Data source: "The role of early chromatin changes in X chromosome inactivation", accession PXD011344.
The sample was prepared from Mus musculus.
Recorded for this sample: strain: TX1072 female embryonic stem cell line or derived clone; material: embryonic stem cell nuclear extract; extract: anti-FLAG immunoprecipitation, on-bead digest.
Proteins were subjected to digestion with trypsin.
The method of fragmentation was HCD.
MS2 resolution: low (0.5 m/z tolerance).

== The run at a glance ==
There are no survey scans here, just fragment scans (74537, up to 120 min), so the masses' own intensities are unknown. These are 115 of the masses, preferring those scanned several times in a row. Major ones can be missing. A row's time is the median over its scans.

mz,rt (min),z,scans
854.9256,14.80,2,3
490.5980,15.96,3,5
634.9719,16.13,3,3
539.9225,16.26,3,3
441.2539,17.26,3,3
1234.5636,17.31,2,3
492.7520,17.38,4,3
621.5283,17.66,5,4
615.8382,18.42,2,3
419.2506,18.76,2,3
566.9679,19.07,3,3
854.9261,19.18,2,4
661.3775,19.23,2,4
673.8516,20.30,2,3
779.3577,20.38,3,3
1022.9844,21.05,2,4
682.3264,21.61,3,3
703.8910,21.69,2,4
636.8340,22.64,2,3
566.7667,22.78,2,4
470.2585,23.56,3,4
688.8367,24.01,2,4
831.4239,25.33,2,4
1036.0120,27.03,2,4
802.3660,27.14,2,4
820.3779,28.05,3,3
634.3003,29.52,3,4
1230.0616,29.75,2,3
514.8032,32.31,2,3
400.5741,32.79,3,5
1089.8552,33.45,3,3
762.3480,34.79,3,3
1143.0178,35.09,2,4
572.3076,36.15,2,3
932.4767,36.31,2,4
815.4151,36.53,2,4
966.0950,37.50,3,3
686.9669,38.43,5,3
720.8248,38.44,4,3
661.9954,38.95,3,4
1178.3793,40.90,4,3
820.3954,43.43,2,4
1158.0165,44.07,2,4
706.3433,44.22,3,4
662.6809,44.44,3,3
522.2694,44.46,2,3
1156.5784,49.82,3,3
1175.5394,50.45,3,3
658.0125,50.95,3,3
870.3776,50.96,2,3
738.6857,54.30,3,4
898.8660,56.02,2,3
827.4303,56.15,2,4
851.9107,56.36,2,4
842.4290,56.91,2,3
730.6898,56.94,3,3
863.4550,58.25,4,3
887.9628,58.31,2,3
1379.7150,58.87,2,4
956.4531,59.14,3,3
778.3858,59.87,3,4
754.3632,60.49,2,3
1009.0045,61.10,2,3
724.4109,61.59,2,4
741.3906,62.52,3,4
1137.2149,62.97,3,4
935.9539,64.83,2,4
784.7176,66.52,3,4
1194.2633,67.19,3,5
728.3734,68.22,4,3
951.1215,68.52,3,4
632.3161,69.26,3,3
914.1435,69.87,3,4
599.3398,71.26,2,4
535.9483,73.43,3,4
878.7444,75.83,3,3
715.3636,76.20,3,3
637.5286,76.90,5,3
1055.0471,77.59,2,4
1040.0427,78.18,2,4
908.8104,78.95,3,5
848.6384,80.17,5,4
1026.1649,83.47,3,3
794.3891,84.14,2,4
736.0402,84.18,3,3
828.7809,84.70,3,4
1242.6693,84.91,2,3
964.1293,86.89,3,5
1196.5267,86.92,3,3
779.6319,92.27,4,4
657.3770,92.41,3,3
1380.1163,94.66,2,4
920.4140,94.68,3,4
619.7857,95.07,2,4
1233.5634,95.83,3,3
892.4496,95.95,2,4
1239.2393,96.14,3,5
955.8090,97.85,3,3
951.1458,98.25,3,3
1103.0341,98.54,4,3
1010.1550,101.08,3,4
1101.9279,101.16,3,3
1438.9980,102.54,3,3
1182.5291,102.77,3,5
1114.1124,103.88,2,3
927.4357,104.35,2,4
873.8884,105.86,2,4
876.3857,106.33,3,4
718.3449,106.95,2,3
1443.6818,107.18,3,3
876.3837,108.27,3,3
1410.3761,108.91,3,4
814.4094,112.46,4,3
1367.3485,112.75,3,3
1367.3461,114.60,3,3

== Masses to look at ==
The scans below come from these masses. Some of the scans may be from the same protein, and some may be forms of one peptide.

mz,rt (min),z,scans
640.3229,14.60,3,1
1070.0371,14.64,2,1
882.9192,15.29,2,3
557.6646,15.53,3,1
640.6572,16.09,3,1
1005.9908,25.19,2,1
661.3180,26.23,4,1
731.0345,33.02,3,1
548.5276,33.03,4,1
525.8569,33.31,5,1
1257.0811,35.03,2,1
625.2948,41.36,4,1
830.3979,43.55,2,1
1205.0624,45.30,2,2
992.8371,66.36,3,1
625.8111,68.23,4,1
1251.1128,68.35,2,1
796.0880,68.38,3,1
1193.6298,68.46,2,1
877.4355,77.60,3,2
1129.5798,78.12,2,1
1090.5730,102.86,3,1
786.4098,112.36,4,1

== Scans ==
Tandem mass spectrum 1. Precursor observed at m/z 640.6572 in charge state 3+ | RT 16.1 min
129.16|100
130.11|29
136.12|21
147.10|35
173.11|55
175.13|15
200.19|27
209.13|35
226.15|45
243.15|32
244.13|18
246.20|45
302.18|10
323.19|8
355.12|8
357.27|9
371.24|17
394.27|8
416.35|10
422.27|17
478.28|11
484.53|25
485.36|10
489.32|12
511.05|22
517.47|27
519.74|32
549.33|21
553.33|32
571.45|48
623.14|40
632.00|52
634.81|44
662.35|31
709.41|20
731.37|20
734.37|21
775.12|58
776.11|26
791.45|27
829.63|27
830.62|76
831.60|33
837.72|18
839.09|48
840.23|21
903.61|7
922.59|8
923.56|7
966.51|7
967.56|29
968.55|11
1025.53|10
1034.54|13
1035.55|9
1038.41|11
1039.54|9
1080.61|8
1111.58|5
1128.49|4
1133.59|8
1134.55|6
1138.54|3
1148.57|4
Marked peaks: 129.16 -> y1-18; 775.12 -> y14^2; 839.09 -> y15^2; 226.15 -> b2-17; 246.20 -> y2; 147.10 -> y1; 243.15 -> b2; 662.35 -> y6; 791.45 -> y7; 517.47 -> y9^2; 549.33 -> y5; 837.72 -> b15^2; 371.24 -> b3; 478.28 -> y4; 357.27 -> y3-18; 1111.58 -> b10-17; 1148.57 -> y10; 1128.49 -> b10
Match: NKQGLETDNKELACEVK via the M+1 peak, 98%
From: Myosin-10 (Myh10, Q61879)

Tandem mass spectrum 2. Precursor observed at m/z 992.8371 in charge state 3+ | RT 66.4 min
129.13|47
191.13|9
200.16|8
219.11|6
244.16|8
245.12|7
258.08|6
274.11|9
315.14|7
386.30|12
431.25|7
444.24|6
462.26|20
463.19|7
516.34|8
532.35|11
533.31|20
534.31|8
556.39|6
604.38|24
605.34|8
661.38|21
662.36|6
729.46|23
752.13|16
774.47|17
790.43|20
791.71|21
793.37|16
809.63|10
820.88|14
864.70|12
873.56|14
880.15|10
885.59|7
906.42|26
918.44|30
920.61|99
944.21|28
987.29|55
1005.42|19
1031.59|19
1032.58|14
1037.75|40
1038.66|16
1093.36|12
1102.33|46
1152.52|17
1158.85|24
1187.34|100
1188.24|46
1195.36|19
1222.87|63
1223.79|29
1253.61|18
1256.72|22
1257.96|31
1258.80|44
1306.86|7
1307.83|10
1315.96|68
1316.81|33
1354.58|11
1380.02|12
Marked peaks: 1187.34 -> y20^2; 920.61 -> y24^3; 1315.96 -> y23^2; 1222.87 -> y21^2; 129.13 -> y1-18; 1102.33 -> y18^2; 1037.75 -> y17^2; 1257.96 -> y22^2; 918.44 -> y7; 944.21 -> b25^3 or y25^3; 604.38 -> b6; 1158.85 -> y19^2 or b21^2; 1256.72 -> y10-17; 661.38 -> y5 or b7; 462.26 -> b4; 790.43 -> y6; 533.31 -> b5; 1031.59 -> y8; 774.47 -> b8; 752.13 -> y12^2; 873.56 -> y14^2; 1032.58 -> y8 isotope; 864.70 -> y14-18^2; 1380.02 -> y24^2; 532.35 -> y4; 809.63 -> y13^2; 191.13 -> a2; 516.34 -> y8^2 or b5-17; 534.31 -> b5 isotope; 605.34 -> b6 isotope; 1306.86 -> y23-18^2; 463.19 -> b4 isotope; 885.59 -> b9-18; 431.25 -> y3; 219.11 -> b2; 444.24 -> b4-18
Match: FAKDAAGLESQLQDTQELLQEETRQK, 99%
From: Myosin-10 (Myh10, Q61879)

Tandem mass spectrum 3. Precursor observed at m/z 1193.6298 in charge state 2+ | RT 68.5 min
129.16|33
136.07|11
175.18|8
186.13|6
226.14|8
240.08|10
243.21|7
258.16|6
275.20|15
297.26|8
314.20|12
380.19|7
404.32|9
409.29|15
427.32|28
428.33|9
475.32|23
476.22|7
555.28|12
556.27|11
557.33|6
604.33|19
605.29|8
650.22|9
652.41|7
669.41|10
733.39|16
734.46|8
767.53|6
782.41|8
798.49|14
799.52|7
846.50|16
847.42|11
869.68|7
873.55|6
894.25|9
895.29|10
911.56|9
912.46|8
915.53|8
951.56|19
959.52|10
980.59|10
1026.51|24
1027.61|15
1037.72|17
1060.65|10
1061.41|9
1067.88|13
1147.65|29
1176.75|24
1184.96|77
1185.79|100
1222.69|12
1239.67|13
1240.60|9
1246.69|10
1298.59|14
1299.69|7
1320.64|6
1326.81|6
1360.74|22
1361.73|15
Marked peaks: 1184.96 -> parent-18^2; 129.16 -> y1-18; 1147.65 -> y10; 427.32 -> b4; 1026.51 -> b9; 475.32 -> y4; 1360.74 -> y12; 604.33 -> y5; 846.50 -> y7; 733.39 -> y6; 275.20 -> y2; 1027.61 -> b9 isotope; 409.29 -> b4-18; 1361.73 -> y12 isotope; 798.49 -> b7; 1239.67 -> b11; 1222.69 -> b11-17; 314.20 -> b3; 555.28 -> b5; 847.42 -> y7 isotope; 959.52 -> y8; 980.59 -> y17^2; 1060.65 -> y9; 669.41 -> b6; 1246.69 -> y11; 404.32 -> y3; 428.33 -> b4 isotope; 911.56 -> b8; 1240.60 -> b11 isotope; 734.46 -> y6 isotope; 297.26 -> b3-17; 605.29 -> y5 isotope; 476.22 -> y4 isotope; 652.41 -> b6-17; 799.52 -> b7 isotope; 1326.81 -> b12; 186.13 -> b2; 258.16 -> y2-17
Match: ANKLQNELDNVSTLLEEAEKK, 99%
From: Myosin-10 (Myh10, Q61879)

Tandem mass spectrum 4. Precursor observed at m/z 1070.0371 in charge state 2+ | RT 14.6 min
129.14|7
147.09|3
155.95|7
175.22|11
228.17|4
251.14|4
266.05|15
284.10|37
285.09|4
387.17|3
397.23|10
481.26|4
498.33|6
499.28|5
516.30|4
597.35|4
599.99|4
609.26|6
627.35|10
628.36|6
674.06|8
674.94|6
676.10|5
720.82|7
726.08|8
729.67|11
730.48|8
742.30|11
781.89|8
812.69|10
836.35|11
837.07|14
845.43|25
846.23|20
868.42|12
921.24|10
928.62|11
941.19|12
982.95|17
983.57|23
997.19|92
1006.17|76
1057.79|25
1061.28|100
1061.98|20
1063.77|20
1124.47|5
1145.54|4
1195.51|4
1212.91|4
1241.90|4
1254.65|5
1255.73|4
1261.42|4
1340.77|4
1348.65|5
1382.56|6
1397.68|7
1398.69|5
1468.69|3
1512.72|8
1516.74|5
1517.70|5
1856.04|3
Marked peaks: 1061.28 -> parent-18^2; 997.19 -> b18^2 or y18-18^2; 1006.17 -> y18^2; 284.10 -> y2; 1061.98 -> parent-17^2; 266.05 -> y2-18; 868.42 -> b8-17; 928.62 -> b17^2; 742.30 -> y6; 627.35 -> y5; 812.69 -> y15^2 or b15-18^2; 397.23 -> y3; 1512.72 -> b14; 129.14 -> y1-18; 1397.68 -> b13; 1382.56 -> y13; 609.26 -> y5-18; 498.33 -> y4; 1398.69 -> b13 isotope; 1124.47 -> y10-17; 481.26 -> y4-17; 516.30 -> b4; 387.17 -> b3; 1856.04 -> b17; 147.09 -> y1
Match: KEEELQGALARGDDETLHK, 99%
From: Myosin-10 (Myh10, Q61879)

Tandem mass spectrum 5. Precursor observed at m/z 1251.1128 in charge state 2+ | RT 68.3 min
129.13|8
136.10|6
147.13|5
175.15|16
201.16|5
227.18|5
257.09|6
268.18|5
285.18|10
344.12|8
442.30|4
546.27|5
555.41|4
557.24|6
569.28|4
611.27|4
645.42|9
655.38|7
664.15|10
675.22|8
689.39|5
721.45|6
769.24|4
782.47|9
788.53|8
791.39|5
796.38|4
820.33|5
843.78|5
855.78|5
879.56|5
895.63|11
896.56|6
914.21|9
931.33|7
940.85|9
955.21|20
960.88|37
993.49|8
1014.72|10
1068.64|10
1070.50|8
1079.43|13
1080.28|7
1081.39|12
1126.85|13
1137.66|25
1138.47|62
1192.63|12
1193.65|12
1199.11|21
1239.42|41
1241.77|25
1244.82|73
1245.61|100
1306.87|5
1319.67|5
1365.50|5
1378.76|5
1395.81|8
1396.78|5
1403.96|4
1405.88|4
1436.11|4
Marked peaks: 1241.77 -> parent-18^2; 175.15 -> y1; 1079.43 -> y19^2; 895.63 -> y7; 782.47 -> y6; 645.42 -> y5; 344.12 -> b3; 788.53 -> b7; 1395.81 -> y12; 675.22 -> b6; 896.56 -> y7 isotope; 1396.78 -> y12 isotope; 546.27 -> b5; 201.16 -> a2; 689.39 -> y12-18^2; 1378.76 -> y12-17
Match: VEDMAELTCLNEASVLHNLKDR via the M+1 peak, 90%
From: Myosin-10 (Myh10, Q61879)

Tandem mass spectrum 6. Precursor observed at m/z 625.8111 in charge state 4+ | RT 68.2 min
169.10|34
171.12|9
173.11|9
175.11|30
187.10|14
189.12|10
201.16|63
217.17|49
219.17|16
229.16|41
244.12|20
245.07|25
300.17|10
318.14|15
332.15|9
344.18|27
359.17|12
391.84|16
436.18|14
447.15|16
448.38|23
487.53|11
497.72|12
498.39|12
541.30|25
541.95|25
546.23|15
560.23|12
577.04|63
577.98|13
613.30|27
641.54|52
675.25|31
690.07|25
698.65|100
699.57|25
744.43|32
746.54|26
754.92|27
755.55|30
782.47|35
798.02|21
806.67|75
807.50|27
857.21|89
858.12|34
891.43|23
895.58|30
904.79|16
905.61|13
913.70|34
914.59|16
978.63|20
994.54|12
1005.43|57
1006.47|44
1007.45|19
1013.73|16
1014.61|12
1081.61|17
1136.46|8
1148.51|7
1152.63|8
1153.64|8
Marked peaks: 698.65 -> y12^2; 857.21 -> y15^2; 806.67 -> y14^2; 577.04 -> y10^2; 201.16 -> a2; 641.54 -> y11^2; 229.16 -> b2; 782.47 -> y6; 913.70 -> y16^2; 675.25 -> b6; 895.58 -> y7; 175.11 -> y1; 754.92 -> y13^2; 344.18 -> b3; 541.30 -> y9^2; 448.38 -> y7^2; 1081.61 -> y9; 1013.73 -> y18^2; 391.84 -> y6^2; 546.23 -> b5; 994.54 -> y8; 1152.63 -> y10; 1136.46 -> y20^2; 1153.64 -> y10 isotope
Match: VEDMAELTCLNEASVLHNLKDR, 99%
From: Myosin-10 (Myh10, Q61879)

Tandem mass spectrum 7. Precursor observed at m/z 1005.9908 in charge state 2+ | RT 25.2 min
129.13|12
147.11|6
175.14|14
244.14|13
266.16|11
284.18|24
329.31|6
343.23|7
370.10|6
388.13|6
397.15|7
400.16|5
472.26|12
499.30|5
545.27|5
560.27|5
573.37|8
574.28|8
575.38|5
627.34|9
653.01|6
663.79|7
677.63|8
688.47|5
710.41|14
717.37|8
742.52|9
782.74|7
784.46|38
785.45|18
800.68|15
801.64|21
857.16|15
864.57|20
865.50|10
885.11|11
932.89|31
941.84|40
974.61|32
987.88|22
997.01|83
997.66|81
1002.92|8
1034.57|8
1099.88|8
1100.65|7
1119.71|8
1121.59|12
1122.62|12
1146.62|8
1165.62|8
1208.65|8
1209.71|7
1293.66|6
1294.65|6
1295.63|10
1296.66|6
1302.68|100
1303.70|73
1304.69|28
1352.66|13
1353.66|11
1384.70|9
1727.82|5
Compared with scan 4, the neutral mass is about 128.09 Da lighter. Shared peaks include that scan's y1, y2, y3, y5 and y6. Shifted by that mass, divided by the ion's charge: that scan's b4 to 388.13 (b3 here), b14 to 1384.70 (b13 here), b17 to 1727.82 (b16 here), b17^2 to 864.57 (b16^2 here), y18^2 to 941.84 (y17^2 here).
Marked peaks: 997.01 -> parent-18^2; 941.84 -> y17^2; 932.89 -> b17^2 or y17-18^2; 284.18 -> y2; 864.57 -> b16^2; 857.16 -> y7; 129.13 -> y1-18; 266.16 -> y2-18; 627.34 -> y5; 1384.70 -> b13; 742.52 -> y6; 397.15 -> y3; 147.11 -> y1; 388.13 -> b3; 370.10 -> b3-18; 1727.82 -> b16
Match: EEELQGALARGDDETLHK, 99%
From: Myosin-10 (Myh10, Q61879)

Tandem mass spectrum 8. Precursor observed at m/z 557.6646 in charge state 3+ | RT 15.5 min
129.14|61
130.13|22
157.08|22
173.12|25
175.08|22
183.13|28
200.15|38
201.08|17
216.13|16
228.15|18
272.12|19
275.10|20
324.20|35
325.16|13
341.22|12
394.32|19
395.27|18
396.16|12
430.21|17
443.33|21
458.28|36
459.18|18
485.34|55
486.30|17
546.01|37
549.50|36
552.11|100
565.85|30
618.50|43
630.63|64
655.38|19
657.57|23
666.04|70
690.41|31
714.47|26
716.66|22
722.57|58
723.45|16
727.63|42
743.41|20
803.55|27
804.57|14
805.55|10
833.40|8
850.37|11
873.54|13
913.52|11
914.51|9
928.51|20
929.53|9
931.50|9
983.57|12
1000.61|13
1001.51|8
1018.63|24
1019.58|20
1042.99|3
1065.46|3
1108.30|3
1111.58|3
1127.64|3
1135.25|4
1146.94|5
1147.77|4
Marked peaks: 552.11 -> parent-18^3; 666.04 -> y12^2; 630.63 -> y11^2; 129.14 -> y1-18; 722.57 -> y13^2; 200.15 -> a2; 324.20 -> b3-17; 690.41 -> y6; 803.55 -> y7; 1018.63 -> y9; 275.10 -> y2; 1019.58 -> y9 isotope; 394.32 -> b4-18; 228.15 -> b2; 804.57 -> y7 isotope; 341.22 -> b3; 931.50 -> y8
Match: QVLALQSQLADTKKK, 99%
From: Myosin-10 (Myh10, Q61879)

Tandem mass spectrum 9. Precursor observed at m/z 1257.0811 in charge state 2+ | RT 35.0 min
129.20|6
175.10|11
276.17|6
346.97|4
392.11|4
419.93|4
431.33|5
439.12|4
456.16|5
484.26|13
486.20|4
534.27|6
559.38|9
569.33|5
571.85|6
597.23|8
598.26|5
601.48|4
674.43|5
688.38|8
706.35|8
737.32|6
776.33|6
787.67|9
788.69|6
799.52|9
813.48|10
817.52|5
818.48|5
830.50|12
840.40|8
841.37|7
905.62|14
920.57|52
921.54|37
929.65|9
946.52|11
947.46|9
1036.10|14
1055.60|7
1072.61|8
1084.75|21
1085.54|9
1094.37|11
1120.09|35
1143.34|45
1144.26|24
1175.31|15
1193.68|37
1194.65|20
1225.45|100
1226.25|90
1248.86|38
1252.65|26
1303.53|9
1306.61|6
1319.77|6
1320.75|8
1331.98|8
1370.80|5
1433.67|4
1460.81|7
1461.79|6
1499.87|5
Marked peaks: 1193.68 -> b10-18; 484.26 -> b4; 946.52 -> y8; 559.38 -> y5; 799.52 -> y7-18; 688.38 -> y6; 597.23 -> b5; 840.40 -> b7; 129.20 -> y1-18; 276.17 -> b2; 456.16 -> a4; 569.33 -> a5; 817.52 -> y7; 431.33 -> y3
Match: M[Oxidation]QAHIQDLEEQLDEEEGARQK, 99%
From: Myosin-10 (Myh10, Q61879)

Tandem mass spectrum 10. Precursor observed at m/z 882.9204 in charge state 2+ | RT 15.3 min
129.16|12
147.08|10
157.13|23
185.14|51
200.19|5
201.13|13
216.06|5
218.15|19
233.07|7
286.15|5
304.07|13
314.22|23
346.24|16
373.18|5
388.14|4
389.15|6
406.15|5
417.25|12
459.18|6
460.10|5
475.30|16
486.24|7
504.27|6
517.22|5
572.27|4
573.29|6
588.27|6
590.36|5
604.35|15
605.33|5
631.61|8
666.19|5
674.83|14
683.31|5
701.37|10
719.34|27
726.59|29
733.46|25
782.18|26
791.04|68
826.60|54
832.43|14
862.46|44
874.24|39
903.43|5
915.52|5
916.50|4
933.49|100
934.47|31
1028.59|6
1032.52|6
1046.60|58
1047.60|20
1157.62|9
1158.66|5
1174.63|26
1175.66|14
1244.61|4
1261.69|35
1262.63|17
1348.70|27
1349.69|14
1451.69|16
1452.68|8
Marked peaks: 933.49 -> y8; 791.04 -> y14^2; 1046.60 -> y9; 826.60 -> y15^2; 185.14 -> b2; 862.46 -> y7; 874.24 -> parent-18^2; 1261.69 -> y11; 934.47 -> y8 isotope; 726.59 -> y13^2; 719.34 -> b7; 1348.70 -> y12; 1174.63 -> y10; 733.46 -> y6; 157.13 -> a2; 314.22 -> b3; 1047.60 -> y9 isotope; 218.15 -> y2; 1262.63 -> y11 isotope; 475.30 -> y4; 346.24 -> y3; 1451.69 -> y13; 604.35 -> y5; 674.83 -> y12^2; 1175.66 -> y10 isotope; 832.43 -> b8; 1349.69 -> y12 isotope; 201.13 -> y2-17; 129.16 -> y1-18; 417.25 -> b4; 701.37 -> b7-18; 147.08 -> y1; 1157.62 -> y10-17; 631.61 -> y11^2; 1452.68 -> y13 isotope; 486.24 -> b5-18; 1032.52 -> b10; 504.27 -> b5; 1028.59 -> y9-18; 389.15 -> a4; 573.29 -> b6-18; 915.52 -> y8-18; 903.43 -> b9; 605.33 -> y5 isotope; 286.15 -> a3; 200.19 -> y2-18; 1158.66 -> y10-17 isotope; 1244.61 -> y11-17
Match: IAECSSQLAEEEEKAK, 99%
From: Myosin-10 (Myh10, Q61879)

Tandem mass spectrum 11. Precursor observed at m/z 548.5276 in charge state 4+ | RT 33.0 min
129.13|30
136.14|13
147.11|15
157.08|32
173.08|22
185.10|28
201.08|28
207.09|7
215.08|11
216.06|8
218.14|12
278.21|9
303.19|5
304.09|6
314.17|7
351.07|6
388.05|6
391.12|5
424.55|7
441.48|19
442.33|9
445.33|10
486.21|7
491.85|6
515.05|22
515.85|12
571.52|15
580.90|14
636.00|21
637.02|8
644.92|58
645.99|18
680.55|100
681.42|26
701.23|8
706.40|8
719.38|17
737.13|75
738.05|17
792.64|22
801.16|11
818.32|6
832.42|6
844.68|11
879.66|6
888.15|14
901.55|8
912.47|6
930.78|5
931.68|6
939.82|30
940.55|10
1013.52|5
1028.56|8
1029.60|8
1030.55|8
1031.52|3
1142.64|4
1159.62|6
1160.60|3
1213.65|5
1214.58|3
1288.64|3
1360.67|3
Against scan 10, the neutral mass is about 426.26 Da heavier. The peaks in common include scan 10's b2, b7, b8, y1 and y2. Moved by the same mass, divided by the ion's charge: that scan's y4 to 901.55 (y8 here), y5 to 1030.55 (y9 here), y6 to 1159.62 (y10 here), y7 to 1288.64 (y11 here), y11^2 to 844.68 (y15^2 here).
Marked peaks: 680.55 -> y12^2; 737.13 -> y13^2; 644.92 -> y11^2; 157.08 -> a2; 939.82 -> y17^2; 129.13 -> y1-18; 201.08 -> y2-17; 185.10 -> b2; 636.00 -> y11-18^2; 719.38 -> b7; 147.11 -> y1; 571.52 -> y10-18^2; 888.15 -> y16^2; 218.14 -> y2; 801.16 -> y14^2; 844.68 -> y15^2; 445.33 -> y4; 1030.55 -> y9; 901.55 -> y8; 486.21 -> b5-18; 491.85 -> y13^3; 832.42 -> b8; 1159.62 -> y10; 1013.52 -> y9-17; 1142.64 -> y10-17; 1031.52 -> y9 isotope; 1160.60 -> y10 isotope; 1288.64 -> y11
Match: IAECSSQLAEEEEKAKNLAK, 99%
From: Myosin-10 (Myh10, Q61879)

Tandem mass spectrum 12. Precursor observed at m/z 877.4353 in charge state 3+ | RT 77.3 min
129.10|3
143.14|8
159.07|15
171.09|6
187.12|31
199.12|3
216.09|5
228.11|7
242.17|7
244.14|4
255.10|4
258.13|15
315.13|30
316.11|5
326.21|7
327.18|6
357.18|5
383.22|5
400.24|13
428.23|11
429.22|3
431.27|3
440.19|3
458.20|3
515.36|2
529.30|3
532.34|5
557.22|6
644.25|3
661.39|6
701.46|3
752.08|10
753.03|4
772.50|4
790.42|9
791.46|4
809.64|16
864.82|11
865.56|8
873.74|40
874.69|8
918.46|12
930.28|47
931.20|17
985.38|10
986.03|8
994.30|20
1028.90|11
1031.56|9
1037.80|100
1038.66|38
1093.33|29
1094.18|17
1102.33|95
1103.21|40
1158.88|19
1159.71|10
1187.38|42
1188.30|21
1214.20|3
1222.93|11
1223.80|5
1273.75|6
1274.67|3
Compared with scan 2, the neutral mass is about 346.21 Da lighter. Shared peaks include scan 2's y8, y12^2, y13^2, y14^2, y17^2, y18^2, y20^2 and y21^2. Moved by the same mass: that scan's b5 to 187.12 (b2 here), b6 to 258.13 (b3 here), b8 to 428.23 (b5 here).
Marked peaks: 1037.80 -> y17^2; 1102.33 -> y18^2; 930.28 -> y15^2; 1187.38 -> y20^2; 873.74 -> y14^2; 187.12 -> b2; 315.13 -> b4; 994.30 -> y16^2; 1158.88 -> y19^2; 809.64 -> y13^2; 258.13 -> b3; 159.07 -> a2; 400.24 -> a5; 918.46 -> y7; 1222.93 -> y21^2; 428.23 -> b5; 752.08 -> y12^2; 1031.56 -> y8; 790.42 -> y6; 661.39 -> y5; 557.22 -> b6; 1273.75 -> y10; 532.34 -> y4; 216.09 -> y3^2; 701.46 -> y11^2; 431.27 -> y3; 129.10 -> y1-18; 1274.67 -> y10 isotope; 529.30 -> a6; 429.22 -> b5 isotope; 644.25 -> b7; 515.36 -> y4-17
Match: DAAGLESQLQDTQELLQEETRQK, 99%
From: Myosin-10 (Myh10, Q61879)

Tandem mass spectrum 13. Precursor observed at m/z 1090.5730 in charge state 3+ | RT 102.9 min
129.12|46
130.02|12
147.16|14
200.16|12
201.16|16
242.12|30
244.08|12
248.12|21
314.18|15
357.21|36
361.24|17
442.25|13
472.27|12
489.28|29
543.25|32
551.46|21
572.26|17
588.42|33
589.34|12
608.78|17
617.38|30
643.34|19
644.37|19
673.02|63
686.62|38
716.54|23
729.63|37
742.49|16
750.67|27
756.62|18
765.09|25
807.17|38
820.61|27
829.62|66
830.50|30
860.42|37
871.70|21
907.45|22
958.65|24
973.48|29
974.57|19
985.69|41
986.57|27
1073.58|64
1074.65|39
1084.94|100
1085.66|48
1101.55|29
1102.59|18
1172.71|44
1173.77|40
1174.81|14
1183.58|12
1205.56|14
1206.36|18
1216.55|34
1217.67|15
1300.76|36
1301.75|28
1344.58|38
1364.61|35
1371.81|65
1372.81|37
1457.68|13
Marked peaks: 829.62 -> y7 or b15^2; 1371.81 -> y12; 1073.58 -> y9; 673.02 -> b12^2; 129.12 -> y1-18; 1172.71 -> y10; 985.69 -> b18^2; 1173.77 -> y10 isotope; 1074.65 -> y9 isotope; 686.62 -> y12^2; 1344.58 -> b12; 807.17 -> y14^2; 1372.81 -> y12 isotope; 729.63 -> b13^2; 860.42 -> b8; 1300.76 -> y11; 357.21 -> b3; 1364.61 -> y24^2; 1216.55 -> b11; 588.42 -> y5; 543.25 -> b5; 242.12 -> b2; 973.48 -> b9; 1101.55 -> b10; 489.28 -> y4; 1301.75 -> y11 isotope; 820.61 -> b15-18^2; 750.67 -> y13^2; 765.09 -> b14^2; 958.65 -> y8; 716.54 -> y6; 907.45 -> y16^2; 248.12 -> y2; 551.46 -> b10^2; 871.70 -> y15^2; 974.57 -> b9 isotope; 644.37 -> b6; 1102.59 -> b10 isotope; 361.24 -> y3; 608.78 -> b11^2; 1217.67 -> b11 isotope; 147.16 -> y1; 1205.56 -> y21^2; 1457.68 -> b13; 472.27 -> y4-17; 589.34 -> y5 isotope
Match: KLDGETTDLQDQIAELQAQVDELKVQLTK, 99%
From: Myosin-10 (Myh10, Q61879)

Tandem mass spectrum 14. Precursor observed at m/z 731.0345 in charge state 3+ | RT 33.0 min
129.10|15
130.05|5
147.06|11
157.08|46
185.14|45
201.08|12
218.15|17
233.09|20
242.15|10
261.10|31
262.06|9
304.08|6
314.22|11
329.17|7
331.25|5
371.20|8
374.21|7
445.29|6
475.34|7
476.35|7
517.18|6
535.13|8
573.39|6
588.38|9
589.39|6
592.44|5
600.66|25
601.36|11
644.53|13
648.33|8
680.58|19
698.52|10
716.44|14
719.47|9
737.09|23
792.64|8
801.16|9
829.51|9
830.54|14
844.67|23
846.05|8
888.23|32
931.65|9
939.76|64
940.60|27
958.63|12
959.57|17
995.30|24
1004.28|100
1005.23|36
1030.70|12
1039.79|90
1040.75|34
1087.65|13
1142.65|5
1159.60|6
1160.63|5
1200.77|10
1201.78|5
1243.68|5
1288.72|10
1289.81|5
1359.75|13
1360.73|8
Same neutral mass as scan 11, in a different charge state and at about the same time. The peaks in common include that scan's y10, y11, y12^2, y13^2, y14^2, y15^2, y16^2 and y17^2.
Marked peaks: 1004.28 -> y18^2; 1039.79 -> y19^2; 939.76 -> y17^2; 157.08 -> a2; 185.14 -> b2; 888.23 -> y16^2; 737.09 -> y13^2; 844.67 -> y15^2; 680.58 -> y12^2; 218.15 -> y2; 129.10 -> y1-18; 1359.75 -> y12; 644.53 -> y6; 1030.70 -> y9; 201.08 -> y2-17; 147.06 -> y1; 314.22 -> b3; 1288.72 -> y11; 801.16 -> y14^2; 719.47 -> b7; 1360.73 -> y12 isotope; 573.39 -> y5; 1159.60 -> y10; 445.29 -> y4; 1289.81 -> y11 isotope; 331.25 -> y3; 592.44 -> y16^3; 1142.65 -> y10-17; 1160.63 -> y10 isotope
Match: IAECSSQLAEEEEKAKNLAK, 99%
From: Myosin-10 (Myh10, Q61879)

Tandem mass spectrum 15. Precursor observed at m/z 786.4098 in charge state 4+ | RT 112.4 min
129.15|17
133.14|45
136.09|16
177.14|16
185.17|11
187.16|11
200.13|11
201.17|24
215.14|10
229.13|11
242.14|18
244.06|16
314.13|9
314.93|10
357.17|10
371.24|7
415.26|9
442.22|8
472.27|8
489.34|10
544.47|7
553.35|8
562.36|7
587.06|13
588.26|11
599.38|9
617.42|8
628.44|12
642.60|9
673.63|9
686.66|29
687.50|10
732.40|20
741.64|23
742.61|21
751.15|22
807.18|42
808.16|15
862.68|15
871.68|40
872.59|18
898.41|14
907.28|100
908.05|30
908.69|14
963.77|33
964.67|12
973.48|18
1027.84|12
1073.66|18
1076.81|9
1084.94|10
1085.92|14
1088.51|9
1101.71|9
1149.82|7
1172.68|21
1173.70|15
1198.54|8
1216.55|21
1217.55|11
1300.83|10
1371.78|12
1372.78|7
Marked peaks: 907.28 -> y16^2; 807.18 -> y14^2; 871.68 -> y15^2; 963.77 -> y17^2; 686.66 -> y12^2; 201.17 -> a2; 1216.55 -> b11; 1172.68 -> y10; 732.40 -> b7; 973.48 -> b9; 1073.66 -> y9; 129.15 -> y1-18; 862.68 -> y15-18^2; 1173.70 -> y10 isotope; 587.06 -> y10^2; 1371.78 -> y12; 1027.84 -> y18^2; 1217.55 -> b11 isotope; 229.13 -> b2; 489.34 -> y4; 1300.83 -> y11; 415.26 -> b4; 1088.51 -> b10; 472.27 -> y4-17; 617.42 -> b6; 1198.54 -> b11-18; 1372.78 -> y12 isotope
Match: LDGETTDLQDQIAELQAQVDELKVQLTK via the M+1 peak, 85%
From: Myosin-10 (Myh10, Q61879)

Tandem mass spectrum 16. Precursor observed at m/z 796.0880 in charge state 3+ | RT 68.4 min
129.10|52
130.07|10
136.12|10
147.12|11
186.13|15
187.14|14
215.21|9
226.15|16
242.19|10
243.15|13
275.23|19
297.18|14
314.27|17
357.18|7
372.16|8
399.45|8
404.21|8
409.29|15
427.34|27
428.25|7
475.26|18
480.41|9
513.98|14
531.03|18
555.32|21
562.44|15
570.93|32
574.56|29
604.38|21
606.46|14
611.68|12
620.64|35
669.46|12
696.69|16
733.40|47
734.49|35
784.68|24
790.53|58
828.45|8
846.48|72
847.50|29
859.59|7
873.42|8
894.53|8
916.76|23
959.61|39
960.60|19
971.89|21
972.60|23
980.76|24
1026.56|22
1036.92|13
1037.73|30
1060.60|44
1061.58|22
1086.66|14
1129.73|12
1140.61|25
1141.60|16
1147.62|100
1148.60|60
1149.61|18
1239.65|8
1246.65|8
Same neutral mass as scan 3, in a different charge state and at about the same time. Recurring here: scan 3's y5, y6, y7, y8, y9, y10, y11 and y17^2.
Marked peaks: 1147.62 -> y10; 846.48 -> y7; 1148.60 -> y10 isotope; 129.10 -> y1-18; 733.40 -> y6; 1060.60 -> y9; 959.61 -> y8; 620.64 -> b11^2; 570.93 -> b10^2; 574.56 -> y10^2; 847.50 -> y7 isotope; 427.34 -> b4; 1140.61 -> b10; 980.76 -> y17^2; 916.76 -> y16^2; 1061.58 -> y9 isotope; 1026.56 -> b9; 555.32 -> b5; 604.38 -> y5; 275.23 -> y2; 960.60 -> y8 isotope; 475.26 -> y4; 531.03 -> y9^2; 314.27 -> b3; 1141.60 -> b10 isotope; 409.29 -> b4-18; 186.13 -> b2; 513.98 -> b9^2; 297.18 -> b3-17; 669.46 -> b6; 147.12 -> y1; 480.41 -> y8^2; 1246.65 -> y11; 1239.65 -> b11; 828.45 -> y7-18; 894.53 -> b8-17; 404.21 -> y3; 859.59 -> y15^2; 428.25 -> b4 isotope
Match: ANKLQNELDNVSTLLEEAEKK, 99%
From: Myosin-10 (Myh10, Q61879)

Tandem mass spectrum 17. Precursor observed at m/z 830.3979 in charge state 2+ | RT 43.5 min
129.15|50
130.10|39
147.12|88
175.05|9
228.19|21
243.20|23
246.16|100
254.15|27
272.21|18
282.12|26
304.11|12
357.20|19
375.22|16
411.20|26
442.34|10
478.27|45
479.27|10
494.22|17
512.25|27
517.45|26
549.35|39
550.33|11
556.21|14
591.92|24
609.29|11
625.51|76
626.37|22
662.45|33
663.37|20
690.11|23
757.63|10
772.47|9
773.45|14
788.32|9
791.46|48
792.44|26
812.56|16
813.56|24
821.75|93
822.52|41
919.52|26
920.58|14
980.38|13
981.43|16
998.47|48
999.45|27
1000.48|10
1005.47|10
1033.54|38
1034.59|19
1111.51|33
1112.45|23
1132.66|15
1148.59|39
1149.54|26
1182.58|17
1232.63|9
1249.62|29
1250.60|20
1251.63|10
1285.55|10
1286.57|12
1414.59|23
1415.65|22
Marked peaks: 246.16 -> y2; 821.75 -> parent-18^2; 147.12 -> y1; 625.51 -> y11^2; 129.15 -> y1-18; 998.47 -> b9; 791.46 -> y7; 478.27 -> y4; 1148.59 -> y10; 549.35 -> y5; 1033.54 -> y9; 1111.51 -> b10; 662.45 -> y6; 1249.62 -> y11; 999.45 -> b9 isotope; 512.25 -> b5; 254.15 -> a3; 919.52 -> y8; 282.12 -> b3; 792.44 -> y7 isotope; 517.45 -> y9^2; 1149.54 -> y10 isotope; 411.20 -> b4; 591.92 -> b11^2; 1112.45 -> b10 isotope; 690.11 -> y12^2; 1414.59 -> b13; 1415.65 -> b13 isotope; 228.19 -> y2-18; 1250.60 -> y11 isotope; 357.20 -> y3-18; 1034.59 -> y9 isotope; 1182.58 -> b11; 494.22 -> b5-18; 981.43 -> b9-17; 375.22 -> y3; 773.45 -> y7-18; 920.58 -> y8 isotope; 980.38 -> b9-18; 550.33 -> y5 isotope; 609.29 -> b6-18; 1285.55 -> b12; 479.27 -> y4 isotope; 1232.63 -> y11-17
Match: [Gln->pyro-Glu]-QGLETDNKELACEVK, 99%
From: Myosin-10 (Myh10, Q61879)

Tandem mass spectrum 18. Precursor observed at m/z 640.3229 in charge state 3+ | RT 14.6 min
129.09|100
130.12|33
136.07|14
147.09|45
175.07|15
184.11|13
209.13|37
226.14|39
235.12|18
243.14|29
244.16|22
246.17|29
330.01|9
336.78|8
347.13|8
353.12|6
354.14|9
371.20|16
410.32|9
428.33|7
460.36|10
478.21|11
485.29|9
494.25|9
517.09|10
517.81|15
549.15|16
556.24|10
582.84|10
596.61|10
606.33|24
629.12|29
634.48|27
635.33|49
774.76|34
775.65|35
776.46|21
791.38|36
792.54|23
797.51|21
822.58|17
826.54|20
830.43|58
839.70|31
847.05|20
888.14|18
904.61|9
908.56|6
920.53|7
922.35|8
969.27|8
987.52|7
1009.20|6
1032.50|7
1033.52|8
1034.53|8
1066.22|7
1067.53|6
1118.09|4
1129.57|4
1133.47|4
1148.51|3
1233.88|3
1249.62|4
Compared with scan 17, the neutral mass is about 259.17 Da heavier. Recurring here: that scan's y1, y2, y4, y5, y7, y9, y10 and y11.
Marked peaks: 129.09 -> y1-18; 147.09 -> y1; 226.14 -> b2-17; 791.38 -> y7; 774.76 -> y14^2; 629.12 -> b11^2; 246.17 -> y2; 243.14 -> b2; 634.48 -> parent-18^3; 792.54 -> y7 isotope; 371.20 -> b3; 549.15 -> y5; 478.21 -> y4; 556.24 -> b10-17^2 or b10-18^2; 517.09 -> y14^3 or y9^2; 460.36 -> y8^2 or y12^3; 410.32 -> b4-18; 354.14 -> b3-17; 1033.52 -> y9; 428.33 -> b4; 353.12 -> b3-18; 1249.62 -> y11; 1148.51 -> y10
Match: NKQGLETDNKELACEVK, 99%
From: Myosin-10 (Myh10, Q61879)

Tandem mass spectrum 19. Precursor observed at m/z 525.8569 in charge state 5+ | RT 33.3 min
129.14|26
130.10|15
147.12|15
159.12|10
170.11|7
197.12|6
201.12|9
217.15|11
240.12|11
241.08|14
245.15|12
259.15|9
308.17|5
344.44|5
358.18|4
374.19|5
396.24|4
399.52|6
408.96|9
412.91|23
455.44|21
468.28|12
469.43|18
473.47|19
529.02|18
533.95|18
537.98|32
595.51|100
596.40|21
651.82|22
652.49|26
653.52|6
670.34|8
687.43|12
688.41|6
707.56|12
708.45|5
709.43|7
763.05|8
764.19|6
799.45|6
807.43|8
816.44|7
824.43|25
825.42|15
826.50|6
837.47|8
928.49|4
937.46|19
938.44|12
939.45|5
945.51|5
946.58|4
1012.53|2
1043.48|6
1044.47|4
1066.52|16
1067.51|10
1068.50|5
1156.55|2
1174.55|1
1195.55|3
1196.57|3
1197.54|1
Marked peaks: none
Match: not identified

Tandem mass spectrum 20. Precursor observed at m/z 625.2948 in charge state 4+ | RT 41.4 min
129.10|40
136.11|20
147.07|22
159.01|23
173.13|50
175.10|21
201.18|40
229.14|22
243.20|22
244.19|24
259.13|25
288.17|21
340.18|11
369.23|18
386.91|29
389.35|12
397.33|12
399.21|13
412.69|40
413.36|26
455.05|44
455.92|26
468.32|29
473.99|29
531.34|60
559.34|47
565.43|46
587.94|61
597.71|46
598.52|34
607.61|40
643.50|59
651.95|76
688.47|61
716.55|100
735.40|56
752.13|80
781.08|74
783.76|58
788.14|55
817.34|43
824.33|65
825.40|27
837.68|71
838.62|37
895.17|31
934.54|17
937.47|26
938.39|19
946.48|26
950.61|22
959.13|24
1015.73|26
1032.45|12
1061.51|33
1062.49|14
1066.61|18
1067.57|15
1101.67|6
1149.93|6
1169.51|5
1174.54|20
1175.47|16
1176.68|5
Marked peaks: 716.55 -> y12^2; 651.95 -> y11^2; 781.08 -> y13^2; 837.68 -> y14^2; 824.33 -> b7; 688.47 -> y6; 587.94 -> y10^2; 531.34 -> y9^2; 559.34 -> y5; 817.34 -> y7; 129.10 -> y1-18; 412.69 -> b7^2; 1061.51 -> y9; 895.17 -> y15^2; 473.99 -> y8^2; 468.32 -> b4; 825.40 -> b7 isotope; 937.47 -> b8; 1015.73 -> y17^2; 946.48 -> y8; 959.13 -> y16^2; 147.07 -> y1; 1174.54 -> y10; 938.39 -> b8 isotope; 1066.61 -> b9; 1175.47 -> y10 isotope; 1067.57 -> b9 isotope; 1062.49 -> y9 isotope
Match: MQAHIQDLEEQLDEEEGARQK via the M+1 peak, 85%
From: Myosin-10 (Myh10, Q61879)

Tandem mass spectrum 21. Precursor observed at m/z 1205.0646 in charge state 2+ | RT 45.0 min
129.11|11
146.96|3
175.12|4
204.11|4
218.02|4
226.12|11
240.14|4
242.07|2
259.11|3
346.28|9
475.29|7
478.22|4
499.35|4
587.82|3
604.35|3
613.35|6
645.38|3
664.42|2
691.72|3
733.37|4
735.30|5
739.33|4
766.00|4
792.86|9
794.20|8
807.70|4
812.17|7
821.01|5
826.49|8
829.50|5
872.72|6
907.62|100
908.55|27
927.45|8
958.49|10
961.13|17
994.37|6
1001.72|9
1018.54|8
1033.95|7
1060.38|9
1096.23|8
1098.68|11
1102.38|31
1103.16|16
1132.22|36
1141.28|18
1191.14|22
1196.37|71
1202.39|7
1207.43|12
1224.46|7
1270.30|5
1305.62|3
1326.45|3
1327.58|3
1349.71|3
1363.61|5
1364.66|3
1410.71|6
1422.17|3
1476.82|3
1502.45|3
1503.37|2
Compared with scan 10, this peptide measures about 644.29 Da heavier. The peaks in common include scan 10's y1, y2, y4, y5, y6 and y15^2. Shifted by that mass: scan 10's b2 to 829.50 (b7 here), b3 to 958.49 (b8 here), b7 to 1363.61 (b12 here), b8 to 1476.82 (b13 here).
Marked peaks: 1196.37 -> parent-18^2; 1132.22 -> b20^2; 961.13 -> y17^2; 1207.43 -> a11; 129.11 -> y1-18; 958.49 -> b8; 346.28 -> y3 or a3; 1018.54 -> y18^2; 826.49 -> y15^2; 475.29 -> y4; 1363.61 -> b12; 829.50 -> b7; 733.37 -> y6; 218.02 -> y2; 604.35 -> y5; 587.82 -> y10^2; 645.38 -> b5; 1476.82 -> b13; 1364.66 -> b12 isotope; 146.96 -> y1
Match: LMEDRIAECSSQLAEEEEKAK, 99%
From: Myosin-10 (Myh10, Q61879)

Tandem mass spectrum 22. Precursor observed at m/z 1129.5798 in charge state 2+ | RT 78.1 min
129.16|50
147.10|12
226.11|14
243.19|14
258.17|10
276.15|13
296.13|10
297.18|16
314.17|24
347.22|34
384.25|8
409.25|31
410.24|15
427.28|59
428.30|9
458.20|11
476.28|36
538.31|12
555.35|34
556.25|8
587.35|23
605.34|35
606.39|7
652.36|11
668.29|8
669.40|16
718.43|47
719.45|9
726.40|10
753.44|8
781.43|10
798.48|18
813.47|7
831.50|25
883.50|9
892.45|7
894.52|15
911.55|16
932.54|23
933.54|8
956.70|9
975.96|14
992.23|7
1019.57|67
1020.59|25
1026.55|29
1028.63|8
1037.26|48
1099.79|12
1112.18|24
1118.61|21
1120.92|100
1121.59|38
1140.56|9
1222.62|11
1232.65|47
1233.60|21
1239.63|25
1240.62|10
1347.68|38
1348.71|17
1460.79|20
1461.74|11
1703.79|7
Against scan 16, the neutral mass is about 128.10 Da lighter. Shared peaks include that scan's b3, b4, b5, b6, b9, b10, b11 and y1. Moved by the same mass: scan 16's y3 to 276.15 (y2 here), y4 to 347.22 (y3 here), y5 to 476.28 (y4 here), y6 to 605.34 (y5 here), y7 to 718.43 (y6 here).
Marked peaks: 1120.92 -> parent-18^2; 1019.57 -> y9; 427.28 -> b4; 129.16 -> y1-18; 1037.26 -> y18^2; 718.43 -> y6; 1232.65 -> y11; 1347.68 -> y12; 476.28 -> y4; 605.34 -> y5; 347.22 -> y3; 555.35 -> b5; 409.25 -> b4-18; 1026.55 -> b9; 1020.59 -> y9 isotope; 831.50 -> y7; 1239.63 -> b11; 314.17 -> b3; 587.35 -> y5-18; 932.54 -> y8; 1118.61 -> y10; 1233.60 -> y11 isotope; 1460.79 -> y13; 798.48 -> b7; 1348.71 -> y12 isotope; 669.40 -> b6; 297.18 -> b3-17; 911.55 -> b8; 894.52 -> b8-17; 276.15 -> y2; 538.31 -> b5-17; 147.10 -> y1; 1222.62 -> b11-17; 458.20 -> y4-18; 1461.74 -> y13 isotope; 652.36 -> b6-17; 781.43 -> b7-17; 258.17 -> y2-18; 296.13 -> b3-18; 1240.62 -> b11 isotope; 719.45 -> y6 isotope; 1140.56 -> b10; 883.50 -> a8; 956.70 -> b17^2; 428.30 -> b4 isotope; 556.25 -> b5 isotope; 933.54 -> y8 isotope; 813.47 -> y7-18; 1703.79 -> y15; 606.39 -> y5 isotope; 892.45 -> b16^2; 992.23 -> b18^2
Match: ANKLQNELDNVSTLLEEAEK, 99%
From: Myosin-10 (Myh10, Q61879)

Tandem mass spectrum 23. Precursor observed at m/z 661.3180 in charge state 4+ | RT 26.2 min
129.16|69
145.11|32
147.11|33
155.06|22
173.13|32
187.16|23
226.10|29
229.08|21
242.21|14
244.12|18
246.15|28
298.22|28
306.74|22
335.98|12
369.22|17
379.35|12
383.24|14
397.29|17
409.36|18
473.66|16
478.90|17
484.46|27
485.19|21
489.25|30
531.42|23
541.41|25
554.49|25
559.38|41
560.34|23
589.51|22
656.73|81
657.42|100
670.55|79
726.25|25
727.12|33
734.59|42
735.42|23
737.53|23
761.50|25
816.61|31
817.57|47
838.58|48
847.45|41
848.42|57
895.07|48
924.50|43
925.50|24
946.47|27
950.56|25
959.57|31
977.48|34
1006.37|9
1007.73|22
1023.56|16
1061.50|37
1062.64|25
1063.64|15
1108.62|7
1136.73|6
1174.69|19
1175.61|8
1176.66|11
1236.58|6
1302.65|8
Marked peaks: 656.73 -> parent-18^4; 670.55 -> b11^2; 129.16 -> y1-18; 848.42 -> b14^2; 838.58 -> y21^3; 895.07 -> y15^2; 817.57 -> y7; 734.59 -> b12^2; 559.38 -> y5; 1061.50 -> y9; 977.48 -> b16^2; 147.11 -> y1; 946.47 -> y8; 541.41 -> b9^2 or y5-18; 1062.64 -> y9 isotope; 531.42 -> y9^2; 306.74 -> b5^2; 485.19 -> y4-17 or b8^2; 1174.69 -> y10 or y20-18^2; 409.36 -> y7^2; 473.66 -> y8^2; 1302.65 -> y11
Match: KM[Oxidation]QAHIQDLEEQLDEEEGARQK via the M+1 peak, 90%
From: Myosin-10 (Myh10, Q61879)

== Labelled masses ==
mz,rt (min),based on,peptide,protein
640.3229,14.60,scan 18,NKQGLETDNKELACEVK,Myh10
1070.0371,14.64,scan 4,KEEELQGALARGDDETLHK,Myh10
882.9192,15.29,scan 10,IAECSSQLAEEEEKAK,Myh10
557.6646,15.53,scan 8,QVLALQSQLADTKKK,Myh10
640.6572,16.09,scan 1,NKQGLETDNKELACEVK via the M+1 peak,Myh10
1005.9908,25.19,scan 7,EEELQGALARGDDETLHK,Myh10
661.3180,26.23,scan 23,KM[Oxidation]QAHIQDLEEQLDEEEGARQK via the M+1 peak,Myh10
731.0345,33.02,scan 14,IAECSSQLAEEEEKAKNLAK,Myh10
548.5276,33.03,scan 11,IAECSSQLAEEEEKAKNLAK,Myh10
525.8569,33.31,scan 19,unknown,-
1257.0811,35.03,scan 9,M[Oxidation]QAHIQDLEEQLDEEEGARQK,Myh10
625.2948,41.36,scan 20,MQAHIQDLEEQLDEEEGARQK via the M+1 peak,Myh10
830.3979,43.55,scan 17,[Gln->pyro-Glu]-QGLETDNKELACEVK,Myh10
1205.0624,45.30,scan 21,LMEDRIAECSSQLAEEEEKAK,Myh10
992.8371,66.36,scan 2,FAKDAAGLESQLQDTQELLQEETRQK,Myh10
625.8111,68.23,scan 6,VEDMAELTCLNEASVLHNLKDR,Myh10
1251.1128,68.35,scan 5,VEDMAELTCLNEASVLHNLKDR via the M+1 peak,Myh10
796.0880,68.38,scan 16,ANKLQNELDNVSTLLEEAEKK,Myh10
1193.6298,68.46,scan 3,ANKLQNELDNVSTLLEEAEKK,Myh10
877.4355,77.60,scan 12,DAAGLESQLQDTQELLQEETRQK,Myh10
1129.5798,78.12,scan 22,ANKLQNELDNVSTLLEEAEK,Myh10
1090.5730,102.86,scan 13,KLDGETTDLQDQIAELQAQVDELKVQLTK,Myh10
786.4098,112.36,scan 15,LDGETTDLQDQIAELQAQVDELKVQLTK via the M+1 peak,Myh10

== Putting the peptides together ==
- Scans 1, 2, 3, 4, 5, 6, 7, 8, 9, 10, 11, 12, 13, 14, 15, 16, 17, 18, 20, 21, 22 and 23: 17 peptides of Myosin-10 (Myh10, Q61879). These scans cover residues 87-108, 947-968, 1003-1027, 1059-1106, 1225-1241, 1282-1302, 1306-1331 and 1365-1379 of its 1976 residues.